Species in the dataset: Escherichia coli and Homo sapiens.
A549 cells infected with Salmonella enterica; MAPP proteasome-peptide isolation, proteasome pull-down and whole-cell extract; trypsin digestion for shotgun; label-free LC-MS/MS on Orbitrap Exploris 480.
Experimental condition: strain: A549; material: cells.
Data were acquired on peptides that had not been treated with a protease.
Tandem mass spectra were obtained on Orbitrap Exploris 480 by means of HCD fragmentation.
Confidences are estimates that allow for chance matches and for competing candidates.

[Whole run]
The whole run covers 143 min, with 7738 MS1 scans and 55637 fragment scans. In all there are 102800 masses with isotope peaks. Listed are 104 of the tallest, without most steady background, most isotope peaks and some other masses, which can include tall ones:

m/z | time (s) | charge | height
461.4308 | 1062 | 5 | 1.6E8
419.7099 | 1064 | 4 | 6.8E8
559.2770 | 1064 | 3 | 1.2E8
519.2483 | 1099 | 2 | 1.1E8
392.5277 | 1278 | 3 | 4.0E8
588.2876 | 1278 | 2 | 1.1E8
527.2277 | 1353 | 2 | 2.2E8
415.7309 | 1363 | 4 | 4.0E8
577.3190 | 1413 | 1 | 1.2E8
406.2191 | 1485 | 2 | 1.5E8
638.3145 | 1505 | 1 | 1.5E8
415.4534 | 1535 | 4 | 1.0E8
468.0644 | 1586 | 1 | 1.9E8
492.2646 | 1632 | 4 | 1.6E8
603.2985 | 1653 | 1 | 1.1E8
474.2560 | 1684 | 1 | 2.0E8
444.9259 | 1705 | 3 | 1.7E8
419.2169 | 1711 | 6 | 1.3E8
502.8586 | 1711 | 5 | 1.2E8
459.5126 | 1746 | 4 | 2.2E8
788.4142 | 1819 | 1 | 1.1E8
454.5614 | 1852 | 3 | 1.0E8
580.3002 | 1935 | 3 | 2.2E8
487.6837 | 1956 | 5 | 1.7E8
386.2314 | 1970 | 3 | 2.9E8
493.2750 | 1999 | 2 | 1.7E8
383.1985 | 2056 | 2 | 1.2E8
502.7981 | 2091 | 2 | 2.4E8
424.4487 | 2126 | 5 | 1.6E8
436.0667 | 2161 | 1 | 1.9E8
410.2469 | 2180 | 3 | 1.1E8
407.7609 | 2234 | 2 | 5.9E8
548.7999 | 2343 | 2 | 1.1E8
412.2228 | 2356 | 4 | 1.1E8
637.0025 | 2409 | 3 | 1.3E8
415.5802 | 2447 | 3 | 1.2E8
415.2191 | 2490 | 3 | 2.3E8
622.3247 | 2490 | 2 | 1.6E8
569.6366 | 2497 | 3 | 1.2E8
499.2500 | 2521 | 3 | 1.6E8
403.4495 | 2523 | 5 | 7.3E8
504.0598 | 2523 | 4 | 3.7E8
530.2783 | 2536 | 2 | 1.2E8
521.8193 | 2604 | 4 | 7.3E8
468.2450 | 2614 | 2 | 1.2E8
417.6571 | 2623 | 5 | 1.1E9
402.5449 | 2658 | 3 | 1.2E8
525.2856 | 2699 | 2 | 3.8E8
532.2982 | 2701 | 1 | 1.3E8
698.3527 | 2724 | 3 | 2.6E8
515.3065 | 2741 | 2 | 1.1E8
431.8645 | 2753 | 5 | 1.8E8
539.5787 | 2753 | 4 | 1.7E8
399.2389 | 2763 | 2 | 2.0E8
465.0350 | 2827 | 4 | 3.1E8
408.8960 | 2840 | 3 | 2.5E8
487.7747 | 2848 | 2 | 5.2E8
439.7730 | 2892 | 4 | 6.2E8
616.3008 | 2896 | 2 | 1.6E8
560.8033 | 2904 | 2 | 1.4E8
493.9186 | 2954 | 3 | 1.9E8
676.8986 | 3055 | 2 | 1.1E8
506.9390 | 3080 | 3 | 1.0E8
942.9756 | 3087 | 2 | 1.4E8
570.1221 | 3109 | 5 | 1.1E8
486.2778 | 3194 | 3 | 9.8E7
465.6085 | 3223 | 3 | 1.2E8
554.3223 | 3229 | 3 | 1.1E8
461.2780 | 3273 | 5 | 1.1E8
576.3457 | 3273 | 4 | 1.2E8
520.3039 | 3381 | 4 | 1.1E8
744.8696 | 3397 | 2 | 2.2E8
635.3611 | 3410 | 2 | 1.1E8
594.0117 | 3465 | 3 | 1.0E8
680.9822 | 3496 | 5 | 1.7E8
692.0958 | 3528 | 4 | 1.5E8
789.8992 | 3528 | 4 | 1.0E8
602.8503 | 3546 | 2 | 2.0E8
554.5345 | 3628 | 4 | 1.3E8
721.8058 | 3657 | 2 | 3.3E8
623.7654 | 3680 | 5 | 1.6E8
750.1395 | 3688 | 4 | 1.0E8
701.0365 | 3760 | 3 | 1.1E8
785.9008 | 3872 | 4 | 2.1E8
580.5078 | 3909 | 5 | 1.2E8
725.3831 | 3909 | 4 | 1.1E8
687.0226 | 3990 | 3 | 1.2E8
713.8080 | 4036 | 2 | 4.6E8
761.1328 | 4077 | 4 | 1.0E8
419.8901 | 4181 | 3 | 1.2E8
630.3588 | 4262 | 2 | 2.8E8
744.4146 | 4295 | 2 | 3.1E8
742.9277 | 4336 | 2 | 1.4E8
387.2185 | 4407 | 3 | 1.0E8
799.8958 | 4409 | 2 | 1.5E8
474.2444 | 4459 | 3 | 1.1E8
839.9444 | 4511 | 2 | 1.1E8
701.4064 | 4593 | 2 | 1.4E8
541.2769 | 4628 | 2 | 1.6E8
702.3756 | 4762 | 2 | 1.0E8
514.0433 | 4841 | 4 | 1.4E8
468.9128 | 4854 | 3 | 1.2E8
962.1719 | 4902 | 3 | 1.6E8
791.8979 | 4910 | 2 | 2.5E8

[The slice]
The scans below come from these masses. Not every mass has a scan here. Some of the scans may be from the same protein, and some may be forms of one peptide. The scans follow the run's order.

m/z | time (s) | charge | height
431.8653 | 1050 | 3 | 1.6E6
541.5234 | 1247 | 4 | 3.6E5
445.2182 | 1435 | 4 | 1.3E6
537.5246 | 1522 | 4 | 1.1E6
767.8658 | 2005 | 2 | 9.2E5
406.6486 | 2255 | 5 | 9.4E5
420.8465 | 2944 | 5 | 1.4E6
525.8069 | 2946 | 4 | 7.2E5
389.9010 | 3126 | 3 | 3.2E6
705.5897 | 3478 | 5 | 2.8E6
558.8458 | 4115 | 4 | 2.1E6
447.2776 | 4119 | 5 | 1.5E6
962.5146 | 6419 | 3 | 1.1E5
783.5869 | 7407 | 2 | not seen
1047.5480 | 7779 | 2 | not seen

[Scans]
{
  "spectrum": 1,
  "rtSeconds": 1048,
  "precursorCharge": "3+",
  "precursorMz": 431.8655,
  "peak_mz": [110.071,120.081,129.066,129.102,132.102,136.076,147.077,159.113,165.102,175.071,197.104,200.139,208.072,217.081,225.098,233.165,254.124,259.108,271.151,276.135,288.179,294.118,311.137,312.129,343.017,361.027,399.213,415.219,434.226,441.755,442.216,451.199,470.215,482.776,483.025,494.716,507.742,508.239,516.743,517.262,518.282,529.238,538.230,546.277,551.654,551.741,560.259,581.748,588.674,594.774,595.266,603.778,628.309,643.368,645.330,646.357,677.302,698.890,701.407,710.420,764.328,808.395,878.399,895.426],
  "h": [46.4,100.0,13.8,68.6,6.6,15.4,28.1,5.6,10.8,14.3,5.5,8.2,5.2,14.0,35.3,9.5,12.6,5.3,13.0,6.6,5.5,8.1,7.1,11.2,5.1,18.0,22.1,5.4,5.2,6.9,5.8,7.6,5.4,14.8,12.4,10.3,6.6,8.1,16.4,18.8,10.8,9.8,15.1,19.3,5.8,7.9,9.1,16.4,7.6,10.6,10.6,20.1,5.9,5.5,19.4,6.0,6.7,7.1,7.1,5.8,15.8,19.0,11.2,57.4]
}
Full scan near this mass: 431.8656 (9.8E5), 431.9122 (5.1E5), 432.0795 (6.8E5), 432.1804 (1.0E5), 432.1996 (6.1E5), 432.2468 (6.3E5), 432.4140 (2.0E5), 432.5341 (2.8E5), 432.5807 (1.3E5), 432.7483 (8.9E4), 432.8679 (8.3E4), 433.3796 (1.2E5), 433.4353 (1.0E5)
What each peak is: 110.071 is immonium H, 132.102 is y1, 136.076 is immonium Y, 147.077 is a2, 175.071 is b2, 294.118 is SSH-H2O internal, 312.129 is SSH internal, 507.742 is y8-H2O^2+, 508.239 is y8-H2O^2+ M+1, 516.743 is y8^2+, 560.259 is y9^2+, 581.748 is b10^2+, 594.774 is y10-H2O^2+, 595.266 is y10-NH3^2+, 603.778 is y10^2+, 628.309 is y5-NH3, 645.330 is y5, 808.395 is y6, 878.399 is y7-NH3, 895.426 is y7
Sequence: SSSHSYQRNDL
Conf.: confident, 99%
Next best: nothing close
Protein: Proteasome assembly chaperone 2 (PSMG2, Q969U7)

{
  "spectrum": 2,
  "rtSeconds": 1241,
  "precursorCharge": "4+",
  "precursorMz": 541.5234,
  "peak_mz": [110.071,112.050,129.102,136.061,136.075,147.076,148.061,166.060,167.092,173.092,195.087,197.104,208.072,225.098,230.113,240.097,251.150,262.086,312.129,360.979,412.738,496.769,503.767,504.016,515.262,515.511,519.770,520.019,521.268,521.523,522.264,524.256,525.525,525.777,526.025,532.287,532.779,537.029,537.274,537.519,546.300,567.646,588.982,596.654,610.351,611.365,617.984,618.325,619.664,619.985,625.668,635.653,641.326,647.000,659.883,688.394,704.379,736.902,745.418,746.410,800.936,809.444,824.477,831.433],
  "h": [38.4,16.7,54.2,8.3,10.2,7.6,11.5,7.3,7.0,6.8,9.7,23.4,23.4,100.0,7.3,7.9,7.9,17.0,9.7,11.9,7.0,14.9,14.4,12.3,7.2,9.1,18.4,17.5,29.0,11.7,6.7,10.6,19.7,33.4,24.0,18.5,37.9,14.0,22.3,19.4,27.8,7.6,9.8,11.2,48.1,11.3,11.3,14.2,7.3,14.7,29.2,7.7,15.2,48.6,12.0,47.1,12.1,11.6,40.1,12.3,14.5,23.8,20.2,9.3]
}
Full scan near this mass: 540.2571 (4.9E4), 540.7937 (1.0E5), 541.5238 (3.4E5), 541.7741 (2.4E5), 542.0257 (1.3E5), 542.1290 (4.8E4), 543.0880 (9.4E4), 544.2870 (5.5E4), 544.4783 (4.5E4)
What each peak is: 110.071 is immonium H, 136.075 is immonium Y, 197.104 is a2, 225.098 is b2, 312.129 is b3, 496.769 is y8^2+, 525.525 is prec-CH4SO^4+, 525.777 is prec-CH4SO^4+ M+1, 526.025 is prec-CH4SO^4+ M+2, 537.029 is prec-H2O^4+, 537.274 is prec-NH3^4+, 546.300 is y9^2+, 588.982 is y15^3+, 610.351 is y10^2+, 611.365 is y5-NH3, 617.984 is y16^3+, 647.000 is y17^3+, 659.883 is y11^2+, 688.394 is y12^2+, 736.902 is y13-NH3^2+, 745.418 is y13^2+, 800.936 is y14-NH3^2+, 809.444 is y14^2+
Sequence: SHSSM(ox)QNGVKVYNSRRPIS
Conf.: confident, 99%
Next best: nothing close
Protein: Sister chromatid cohesion protein DCC1 (DSCC1, Q9BVC3)

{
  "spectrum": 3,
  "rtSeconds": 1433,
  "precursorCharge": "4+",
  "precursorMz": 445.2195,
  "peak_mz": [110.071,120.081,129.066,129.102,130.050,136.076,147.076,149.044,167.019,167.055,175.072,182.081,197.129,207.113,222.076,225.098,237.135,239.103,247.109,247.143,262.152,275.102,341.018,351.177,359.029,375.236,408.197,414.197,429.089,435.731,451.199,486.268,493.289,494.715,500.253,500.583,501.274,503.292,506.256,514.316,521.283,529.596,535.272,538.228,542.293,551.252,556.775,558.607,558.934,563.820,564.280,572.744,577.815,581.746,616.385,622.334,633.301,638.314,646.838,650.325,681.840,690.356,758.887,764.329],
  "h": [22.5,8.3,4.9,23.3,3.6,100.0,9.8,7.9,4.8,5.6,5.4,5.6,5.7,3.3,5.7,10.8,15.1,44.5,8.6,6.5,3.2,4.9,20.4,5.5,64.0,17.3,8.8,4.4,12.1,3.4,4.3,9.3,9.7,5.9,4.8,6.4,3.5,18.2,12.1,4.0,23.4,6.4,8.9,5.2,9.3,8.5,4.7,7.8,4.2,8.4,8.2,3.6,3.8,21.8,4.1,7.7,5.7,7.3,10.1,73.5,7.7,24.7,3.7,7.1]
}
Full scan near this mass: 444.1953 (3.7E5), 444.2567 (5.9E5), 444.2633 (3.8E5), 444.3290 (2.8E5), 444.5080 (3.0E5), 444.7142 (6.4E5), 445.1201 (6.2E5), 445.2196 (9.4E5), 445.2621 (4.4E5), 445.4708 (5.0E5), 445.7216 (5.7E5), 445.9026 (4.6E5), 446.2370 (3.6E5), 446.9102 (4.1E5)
Compared with scan 1, the neutral mass is about 484.27 Da heavier. The peaks in common include that scan's b2 and b10^2+. Shifted by that mass, divided by the ion's charge: that scan's y1 to 616.385 (y5 here), y8^2+ to 758.887 (y12^2+ here).
What each peak is: 110.071 is immonium H, 136.076 is immonium Y, 147.076 is a2, 175.072 is b2, 262.152 is y2, 375.236 is y3, 486.268 is y4-NH3, 501.274 is y8^2+, 503.292 is y4, 506.256 is y12^3+, 535.272 is y13^3+, 564.280 is y14^3+, 572.744 is b10-H2O^2+, 581.746 is b10^2+, 616.385 is y5, 638.314 is y10-NH3^2+, 646.838 is y10^2+, 681.840 is y11-NH3^2+, 690.356 is y11^2+, 758.887 is y12^2+
Sequence: SSSHSYQRNDLQLRS
Conf.: confident, 99%
Next best: nothing close
Protein: Proteasome assembly chaperone 2 (PSMG2, Q969U7)

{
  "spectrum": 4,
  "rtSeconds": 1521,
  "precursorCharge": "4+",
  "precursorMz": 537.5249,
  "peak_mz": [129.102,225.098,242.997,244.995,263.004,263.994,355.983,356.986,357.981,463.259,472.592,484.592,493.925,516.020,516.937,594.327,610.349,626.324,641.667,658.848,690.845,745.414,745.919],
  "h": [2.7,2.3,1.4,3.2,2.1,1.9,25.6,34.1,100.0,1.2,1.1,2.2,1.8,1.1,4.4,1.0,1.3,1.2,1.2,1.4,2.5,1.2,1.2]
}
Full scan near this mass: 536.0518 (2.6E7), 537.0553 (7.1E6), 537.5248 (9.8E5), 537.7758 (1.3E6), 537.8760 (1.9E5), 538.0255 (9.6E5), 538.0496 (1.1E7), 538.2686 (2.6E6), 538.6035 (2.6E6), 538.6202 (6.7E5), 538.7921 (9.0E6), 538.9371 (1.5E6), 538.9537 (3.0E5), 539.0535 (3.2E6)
Compared with scan 2, this peptide measures about 15.99 Da lighter. Recurring here: scan 2's b2, y10^2+ and y13^2+. Moved by the same mass, divided by the ion's charge: scan 2's y17^3+ to 641.667.
What each peak is: 225.098 is b2, 610.349 is y10^2+, 641.667 is y17^3+, 745.414 is y13^2+, 745.919 is y13^2+ M+1
Sequence: SHSSMQNGVKVYNSRRPIS
Conf.: tentative, 60%
Next best: nothing close
Protein: Sister chromatid cohesion protein DCC1 (DSCC1, Q9BVC3), if the peptide is right

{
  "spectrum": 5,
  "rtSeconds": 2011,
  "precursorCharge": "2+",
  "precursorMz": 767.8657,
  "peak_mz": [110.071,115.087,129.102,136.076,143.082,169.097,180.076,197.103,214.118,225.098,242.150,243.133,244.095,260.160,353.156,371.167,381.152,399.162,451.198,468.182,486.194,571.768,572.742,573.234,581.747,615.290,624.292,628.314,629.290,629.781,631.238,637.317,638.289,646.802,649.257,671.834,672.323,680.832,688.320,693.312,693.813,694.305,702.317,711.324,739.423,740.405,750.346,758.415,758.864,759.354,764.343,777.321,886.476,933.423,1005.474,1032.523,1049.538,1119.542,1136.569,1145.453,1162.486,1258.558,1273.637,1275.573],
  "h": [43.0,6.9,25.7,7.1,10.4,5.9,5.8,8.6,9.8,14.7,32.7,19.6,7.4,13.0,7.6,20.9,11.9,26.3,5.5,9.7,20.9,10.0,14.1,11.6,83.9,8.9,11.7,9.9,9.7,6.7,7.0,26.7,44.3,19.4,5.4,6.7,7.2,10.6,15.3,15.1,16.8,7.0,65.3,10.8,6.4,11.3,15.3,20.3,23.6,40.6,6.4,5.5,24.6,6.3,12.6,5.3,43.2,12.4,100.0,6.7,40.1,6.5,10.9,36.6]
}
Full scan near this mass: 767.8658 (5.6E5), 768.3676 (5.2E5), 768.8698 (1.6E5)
Against scan 1, the neutral mass is about 241.14 Da heavier. Recurring here: scan 1's b10^2+. Moved by the same mass, divided by the ion's charge: scan 1's y5 to 886.476 (y7 here), y6 to 1049.538 (y8 here), y7 to 1136.569 (y9 here), y8^2+ to 637.317 (y10^2+ here), y9^2+ to 680.832 (y11^2+ here).
What each peak is: 110.071 is immonium H, 136.076 is immonium Y, 197.103 is SH-CO internal, 225.098 is SH internal, 242.150 is y2-H2O, 243.133 is y2-NH3, 244.095 is b3-H2O, 260.160 is y2, 371.167 is a4, 381.152 is b4-H2O, 399.162 is b4, 468.182 is b5-H2O, 486.194 is b5, 572.742 is b10-H2O^2+, 573.234 is b10-NH3^2+, 581.747 is b10^2+, 628.314 is y10-H2O^2+, 629.290 is b11-H2O^2+, 629.781 is b11-NH3^2+, 637.317 is y10^2+, 638.289 is b11^2+, 649.257 is b6, 671.834 is y11-H2O^2+, 672.323 is y11-NH3^2+, 680.832 is y11^2+, 693.312 is b12-H2O^2+, 693.813 is b12-H2O^2+ M+1, 702.317 is b12^2+, 740.405 is y6-H2O, 758.415 is y6, 758.864 is prec-H2O^2+, 759.354 is prec-NH3^2+, 777.321 is b7, 886.476 is y7, 933.423 is b8, 1049.538 is y8, 1119.542 is y9-NH3, 1136.569 is y9, 1145.453 is b10-NH3, 1162.486 is b10, 1273.637 is y10, 1275.573 is b11
Sequence: SSSHSYQRNDLQL
Conf.: confident, 99%
Next best: nothing close
Protein: Proteasome assembly chaperone 2 (PSMG2, Q969U7)

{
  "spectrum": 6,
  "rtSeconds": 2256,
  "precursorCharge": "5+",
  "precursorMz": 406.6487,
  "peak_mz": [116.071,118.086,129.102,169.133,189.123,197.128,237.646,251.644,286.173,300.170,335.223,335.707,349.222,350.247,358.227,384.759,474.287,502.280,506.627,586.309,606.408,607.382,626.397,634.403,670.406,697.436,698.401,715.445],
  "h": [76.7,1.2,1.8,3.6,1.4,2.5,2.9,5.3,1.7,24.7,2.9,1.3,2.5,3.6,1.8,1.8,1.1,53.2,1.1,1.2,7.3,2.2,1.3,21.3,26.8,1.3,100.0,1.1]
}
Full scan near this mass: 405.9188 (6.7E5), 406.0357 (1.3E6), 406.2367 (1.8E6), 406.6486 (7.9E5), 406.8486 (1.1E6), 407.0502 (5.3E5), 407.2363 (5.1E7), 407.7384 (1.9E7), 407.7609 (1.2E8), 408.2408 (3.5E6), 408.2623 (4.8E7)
What each peak is: -
Sequence: not identified

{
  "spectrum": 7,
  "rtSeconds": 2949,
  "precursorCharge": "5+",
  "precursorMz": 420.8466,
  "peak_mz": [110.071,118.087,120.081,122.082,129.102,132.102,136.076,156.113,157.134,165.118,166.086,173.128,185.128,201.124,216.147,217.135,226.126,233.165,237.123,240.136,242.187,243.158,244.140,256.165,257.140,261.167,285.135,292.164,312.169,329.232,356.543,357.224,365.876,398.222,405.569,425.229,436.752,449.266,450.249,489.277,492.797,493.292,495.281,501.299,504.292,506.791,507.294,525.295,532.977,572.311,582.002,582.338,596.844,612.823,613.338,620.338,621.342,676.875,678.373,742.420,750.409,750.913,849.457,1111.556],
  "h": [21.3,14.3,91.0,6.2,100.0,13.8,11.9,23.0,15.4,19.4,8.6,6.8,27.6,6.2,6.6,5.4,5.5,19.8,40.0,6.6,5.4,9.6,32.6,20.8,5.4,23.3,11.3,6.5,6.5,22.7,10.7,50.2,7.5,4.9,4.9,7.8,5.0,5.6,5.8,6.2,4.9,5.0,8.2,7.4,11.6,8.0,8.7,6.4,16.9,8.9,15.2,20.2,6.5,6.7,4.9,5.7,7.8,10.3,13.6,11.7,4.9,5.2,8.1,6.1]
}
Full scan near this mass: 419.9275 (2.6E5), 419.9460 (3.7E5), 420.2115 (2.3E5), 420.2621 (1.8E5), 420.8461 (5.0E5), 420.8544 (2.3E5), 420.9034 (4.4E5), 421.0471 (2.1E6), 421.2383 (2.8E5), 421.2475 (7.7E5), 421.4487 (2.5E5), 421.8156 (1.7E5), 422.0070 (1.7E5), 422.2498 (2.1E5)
What each peak is: 120.081 is immonium F, 132.102 is y1, 136.076 is immonium Y, 216.147 is a2, 244.140 is b2, 329.232 is a3, 357.224 is b3, 425.229 is y7^2+, 489.277 is y8^2+, 495.281 is y12^3+, 504.292 is b4, 507.294 is KYKS internal, 532.977 is y13^3+, 582.002 is y14^3+, 582.338 is y14^3+ M+1, 596.844 is y10^2+, 678.373 is y11^2+, 742.420 is y12^2+, 849.457 is y7
Sequence: RSIFIKYKSKPFCEKLL
Conf.: confident, 99%
Next best: nothing close
Protein: Proteasome assembly chaperone 2 (PSMG2, Q969U7)

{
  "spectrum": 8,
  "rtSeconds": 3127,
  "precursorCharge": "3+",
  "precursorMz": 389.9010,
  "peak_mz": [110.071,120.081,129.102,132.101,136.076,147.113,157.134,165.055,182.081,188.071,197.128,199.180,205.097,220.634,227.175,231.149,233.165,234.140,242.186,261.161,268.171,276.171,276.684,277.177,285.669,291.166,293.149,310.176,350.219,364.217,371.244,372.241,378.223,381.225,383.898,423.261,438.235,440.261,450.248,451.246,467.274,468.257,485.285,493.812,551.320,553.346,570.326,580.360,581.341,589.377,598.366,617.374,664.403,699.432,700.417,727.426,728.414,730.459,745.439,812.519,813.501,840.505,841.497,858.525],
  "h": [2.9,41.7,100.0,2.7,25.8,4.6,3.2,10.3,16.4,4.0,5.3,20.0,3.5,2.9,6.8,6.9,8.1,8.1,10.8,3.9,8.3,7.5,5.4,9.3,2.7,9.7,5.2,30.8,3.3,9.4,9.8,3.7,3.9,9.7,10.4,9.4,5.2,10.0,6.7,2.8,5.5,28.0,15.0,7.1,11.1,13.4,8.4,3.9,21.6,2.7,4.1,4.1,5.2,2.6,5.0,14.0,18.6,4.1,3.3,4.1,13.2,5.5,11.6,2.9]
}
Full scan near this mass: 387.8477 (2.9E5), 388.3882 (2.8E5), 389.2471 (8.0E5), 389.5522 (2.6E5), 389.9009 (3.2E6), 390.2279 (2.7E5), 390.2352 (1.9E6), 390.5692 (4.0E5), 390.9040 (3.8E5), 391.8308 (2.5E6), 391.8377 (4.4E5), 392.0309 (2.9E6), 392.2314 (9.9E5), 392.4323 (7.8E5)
What each peak is: 120.081 is immonium F, 136.076 is immonium Y, 182.081 is y1, 233.165 is IF-CO internal, 234.140 is b4-H2O^2+, 242.186 is IK internal, 261.161 is IF internal, 285.669 is y4^2+, 293.149 is y2-NH3, 310.176 is y2, 364.217 is b6-H2O^2+, 381.225 is b3-NH3, 383.898 is prec-H2O^3+, 423.261 is y3, 467.274 is b4-H2O, 468.257 is b4-NH3, 485.285 is b4, 493.812 is b8^2+, 570.326 is y4, 580.360 is b5-H2O, 581.341 is b5-NH3, 598.366 is b5, 727.426 is b6-H2O, 728.414 is b6-NH3, 745.439 is b6, 840.505 is b7-H2O, 841.497 is b7-NH3, 858.525 is b7
Sequence: QLRSIFIKY
Conf.: confident, 99%
Next best: nothing close
Protein: Proteasome assembly chaperone 2 (PSMG2, Q969U7)

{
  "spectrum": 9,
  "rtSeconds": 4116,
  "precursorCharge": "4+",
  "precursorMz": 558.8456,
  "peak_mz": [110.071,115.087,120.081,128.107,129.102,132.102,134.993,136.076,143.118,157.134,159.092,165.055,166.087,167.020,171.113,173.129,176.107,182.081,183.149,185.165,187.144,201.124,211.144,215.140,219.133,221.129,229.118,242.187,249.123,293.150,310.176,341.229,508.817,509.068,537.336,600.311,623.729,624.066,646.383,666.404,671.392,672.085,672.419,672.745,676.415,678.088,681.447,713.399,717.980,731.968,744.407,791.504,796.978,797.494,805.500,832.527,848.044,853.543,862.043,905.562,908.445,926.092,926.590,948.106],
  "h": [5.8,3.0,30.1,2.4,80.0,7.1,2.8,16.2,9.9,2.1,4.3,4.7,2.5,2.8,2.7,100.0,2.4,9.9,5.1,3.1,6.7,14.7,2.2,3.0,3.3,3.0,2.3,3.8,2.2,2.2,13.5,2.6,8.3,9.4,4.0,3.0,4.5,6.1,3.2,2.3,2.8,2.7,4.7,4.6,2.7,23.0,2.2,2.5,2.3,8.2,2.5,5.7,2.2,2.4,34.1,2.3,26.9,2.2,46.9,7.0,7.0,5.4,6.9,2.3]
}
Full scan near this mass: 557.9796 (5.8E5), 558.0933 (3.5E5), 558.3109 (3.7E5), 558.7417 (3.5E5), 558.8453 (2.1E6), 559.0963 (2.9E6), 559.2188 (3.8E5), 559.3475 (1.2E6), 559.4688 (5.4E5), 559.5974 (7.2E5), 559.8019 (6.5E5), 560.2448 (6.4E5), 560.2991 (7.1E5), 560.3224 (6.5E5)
What each peak is: 120.081 is immonium F, 136.076 is immonium Y, 173.129 is a2, 182.081 is y1, 201.124 is b2, 293.150 is y2-NH3, 310.176 is y2, 508.817 is y17^4+, 509.068 is y17^4+ M+1, 676.415 is y11^2+, 678.088 is y17^3+, 681.447 is PSRKLV internal, 731.968 is b13^2+, 905.562 is b16^2+
Sequence: SLPSRKLVALQLRSIFIKY
Conf.: fairly confident, 90%
Next best: nothing close
Protein: Proteasome assembly chaperone 2 (PSMG2, Q969U7)

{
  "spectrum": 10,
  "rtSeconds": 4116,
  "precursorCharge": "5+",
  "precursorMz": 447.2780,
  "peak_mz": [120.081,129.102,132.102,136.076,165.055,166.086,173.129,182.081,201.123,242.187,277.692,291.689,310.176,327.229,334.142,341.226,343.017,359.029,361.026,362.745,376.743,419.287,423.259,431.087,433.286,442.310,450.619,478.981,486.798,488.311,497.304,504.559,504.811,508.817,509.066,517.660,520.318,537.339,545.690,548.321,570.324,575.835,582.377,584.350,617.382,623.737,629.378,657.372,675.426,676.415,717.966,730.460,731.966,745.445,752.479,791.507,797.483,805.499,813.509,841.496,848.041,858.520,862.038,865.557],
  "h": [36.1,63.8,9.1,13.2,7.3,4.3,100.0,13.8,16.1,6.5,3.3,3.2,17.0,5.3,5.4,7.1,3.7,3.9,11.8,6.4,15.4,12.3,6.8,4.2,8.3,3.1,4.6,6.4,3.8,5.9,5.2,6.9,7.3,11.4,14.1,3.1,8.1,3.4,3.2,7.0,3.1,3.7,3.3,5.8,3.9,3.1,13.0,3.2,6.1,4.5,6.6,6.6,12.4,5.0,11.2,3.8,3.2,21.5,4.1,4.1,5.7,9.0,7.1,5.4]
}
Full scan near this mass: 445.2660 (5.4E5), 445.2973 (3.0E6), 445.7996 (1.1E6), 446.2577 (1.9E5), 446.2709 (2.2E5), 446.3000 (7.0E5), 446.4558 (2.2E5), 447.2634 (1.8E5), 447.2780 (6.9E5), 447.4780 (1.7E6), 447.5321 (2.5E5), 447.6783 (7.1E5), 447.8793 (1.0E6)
Same neutral mass as scan 9, in a different charge state and at about the same time. Shared peaks include that scan's b2, b13^2+, y1, y2 and y11^2+.
What each peak is: 120.081 is immonium F, 136.076 is immonium Y, 173.129 is a2, 182.081 is y1, 201.123 is b2, 310.176 is y2, 423.259 is y3, 488.311 is b13^3+, 520.318 is y8^2+, 570.324 is y4, 575.835 is y9-NH3^2+, 584.350 is y9^2+, 676.415 is y11^2+, 731.966 is b13^2+
Sequence: SLPSRKLVALQLRSIFIKY
Conf.: confident, 99%
Next best: nothing close
Protein: Proteasome assembly chaperone 2 (PSMG2, Q969U7)

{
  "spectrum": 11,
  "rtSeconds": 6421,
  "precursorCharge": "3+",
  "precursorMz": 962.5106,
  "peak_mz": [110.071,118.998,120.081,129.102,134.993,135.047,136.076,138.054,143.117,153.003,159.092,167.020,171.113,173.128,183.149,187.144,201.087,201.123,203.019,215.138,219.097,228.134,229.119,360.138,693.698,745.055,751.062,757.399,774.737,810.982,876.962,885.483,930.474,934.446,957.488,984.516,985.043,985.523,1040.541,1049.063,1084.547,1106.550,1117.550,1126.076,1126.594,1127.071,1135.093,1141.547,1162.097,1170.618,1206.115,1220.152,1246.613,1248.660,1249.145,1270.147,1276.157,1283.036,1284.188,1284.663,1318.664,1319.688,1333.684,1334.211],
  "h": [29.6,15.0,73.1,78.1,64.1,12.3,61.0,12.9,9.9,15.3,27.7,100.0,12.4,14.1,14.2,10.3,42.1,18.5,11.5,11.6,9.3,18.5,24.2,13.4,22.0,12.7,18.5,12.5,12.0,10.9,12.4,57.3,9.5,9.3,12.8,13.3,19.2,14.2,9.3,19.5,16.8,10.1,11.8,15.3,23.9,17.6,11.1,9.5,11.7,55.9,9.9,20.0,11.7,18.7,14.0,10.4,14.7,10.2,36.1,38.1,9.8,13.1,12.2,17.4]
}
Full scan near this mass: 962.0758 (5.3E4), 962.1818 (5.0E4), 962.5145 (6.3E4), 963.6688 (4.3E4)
What each peak is: -
Sequence: unassigned

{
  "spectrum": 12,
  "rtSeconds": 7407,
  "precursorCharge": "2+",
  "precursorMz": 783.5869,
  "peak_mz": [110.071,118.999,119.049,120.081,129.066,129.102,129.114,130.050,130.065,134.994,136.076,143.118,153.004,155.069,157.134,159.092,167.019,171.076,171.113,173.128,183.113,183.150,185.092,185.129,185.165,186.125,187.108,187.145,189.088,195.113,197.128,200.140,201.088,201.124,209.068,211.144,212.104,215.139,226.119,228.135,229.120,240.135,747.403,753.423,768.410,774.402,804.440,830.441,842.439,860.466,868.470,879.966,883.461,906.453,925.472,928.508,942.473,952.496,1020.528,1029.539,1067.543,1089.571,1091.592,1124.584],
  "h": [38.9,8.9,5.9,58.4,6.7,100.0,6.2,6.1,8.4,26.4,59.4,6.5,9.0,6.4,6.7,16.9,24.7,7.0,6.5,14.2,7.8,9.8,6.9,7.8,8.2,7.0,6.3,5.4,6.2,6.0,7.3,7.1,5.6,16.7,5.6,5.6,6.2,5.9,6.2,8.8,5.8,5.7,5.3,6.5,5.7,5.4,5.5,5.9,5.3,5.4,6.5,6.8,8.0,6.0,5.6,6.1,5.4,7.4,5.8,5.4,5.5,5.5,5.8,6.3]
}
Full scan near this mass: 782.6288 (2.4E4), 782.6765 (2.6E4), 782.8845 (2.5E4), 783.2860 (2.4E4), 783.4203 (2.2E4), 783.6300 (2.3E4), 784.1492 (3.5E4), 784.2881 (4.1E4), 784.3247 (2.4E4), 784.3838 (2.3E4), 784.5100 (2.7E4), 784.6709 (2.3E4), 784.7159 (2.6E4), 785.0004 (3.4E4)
What each peak is: -
Sequence: no reliable match

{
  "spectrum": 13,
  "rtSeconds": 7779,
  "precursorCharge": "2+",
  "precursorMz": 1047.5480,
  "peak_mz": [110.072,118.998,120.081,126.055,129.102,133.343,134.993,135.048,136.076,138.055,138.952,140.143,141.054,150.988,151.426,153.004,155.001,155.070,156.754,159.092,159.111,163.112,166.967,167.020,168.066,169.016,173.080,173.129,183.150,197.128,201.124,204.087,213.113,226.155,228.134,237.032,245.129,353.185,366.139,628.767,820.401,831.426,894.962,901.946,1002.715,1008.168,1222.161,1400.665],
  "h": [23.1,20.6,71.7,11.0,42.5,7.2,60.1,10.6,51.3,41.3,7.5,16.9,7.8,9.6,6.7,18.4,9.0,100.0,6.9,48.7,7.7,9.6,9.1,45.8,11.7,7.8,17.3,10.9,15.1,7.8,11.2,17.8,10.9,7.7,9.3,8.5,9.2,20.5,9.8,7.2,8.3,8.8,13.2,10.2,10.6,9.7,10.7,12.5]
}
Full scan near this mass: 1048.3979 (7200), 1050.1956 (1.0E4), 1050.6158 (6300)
What each peak is: -
Sequence: no confident match

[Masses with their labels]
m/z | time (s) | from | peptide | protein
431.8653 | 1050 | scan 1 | SSSHSYQRNDL | PSMG2
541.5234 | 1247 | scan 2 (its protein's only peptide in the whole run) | SHSSM(ox)QNGVKVYNSRRPIS | DSCC1 (rests on one peptide)
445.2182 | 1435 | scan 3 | SSSHSYQRNDLQLRS | PSMG2
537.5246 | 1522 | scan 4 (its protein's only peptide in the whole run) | SHSSMQNGVKVYNSRRPIS (uncertain) | DSCC1, if the peptide is right (rests on one peptide)
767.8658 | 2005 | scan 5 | SSSHSYQRNDLQL | PSMG2
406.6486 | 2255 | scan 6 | unknown | -
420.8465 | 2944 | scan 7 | RSIFIKYKSKPFCEKLL | PSMG2
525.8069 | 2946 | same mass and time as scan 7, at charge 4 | RSIFIKYKSKPFCEKLL | PSMG2
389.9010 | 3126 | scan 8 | QLRSIFIKY | PSMG2
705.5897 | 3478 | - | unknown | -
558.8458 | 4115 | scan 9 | SLPSRKLVALQLRSIFIKY | PSMG2
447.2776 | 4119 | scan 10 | SLPSRKLVALQLRSIFIKY | PSMG2
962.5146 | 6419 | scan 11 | unknown | -
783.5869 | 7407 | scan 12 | unknown | -
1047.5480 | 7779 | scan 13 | unknown | -

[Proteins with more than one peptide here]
- Scans 1, 3, 5, 7, 8, 9 and 10: 6 peptides of Proteasome assembly chaperone 2 (PSMG2, Q969U7). These scans cover residues 79-107 and 122-136 of its 264 residues.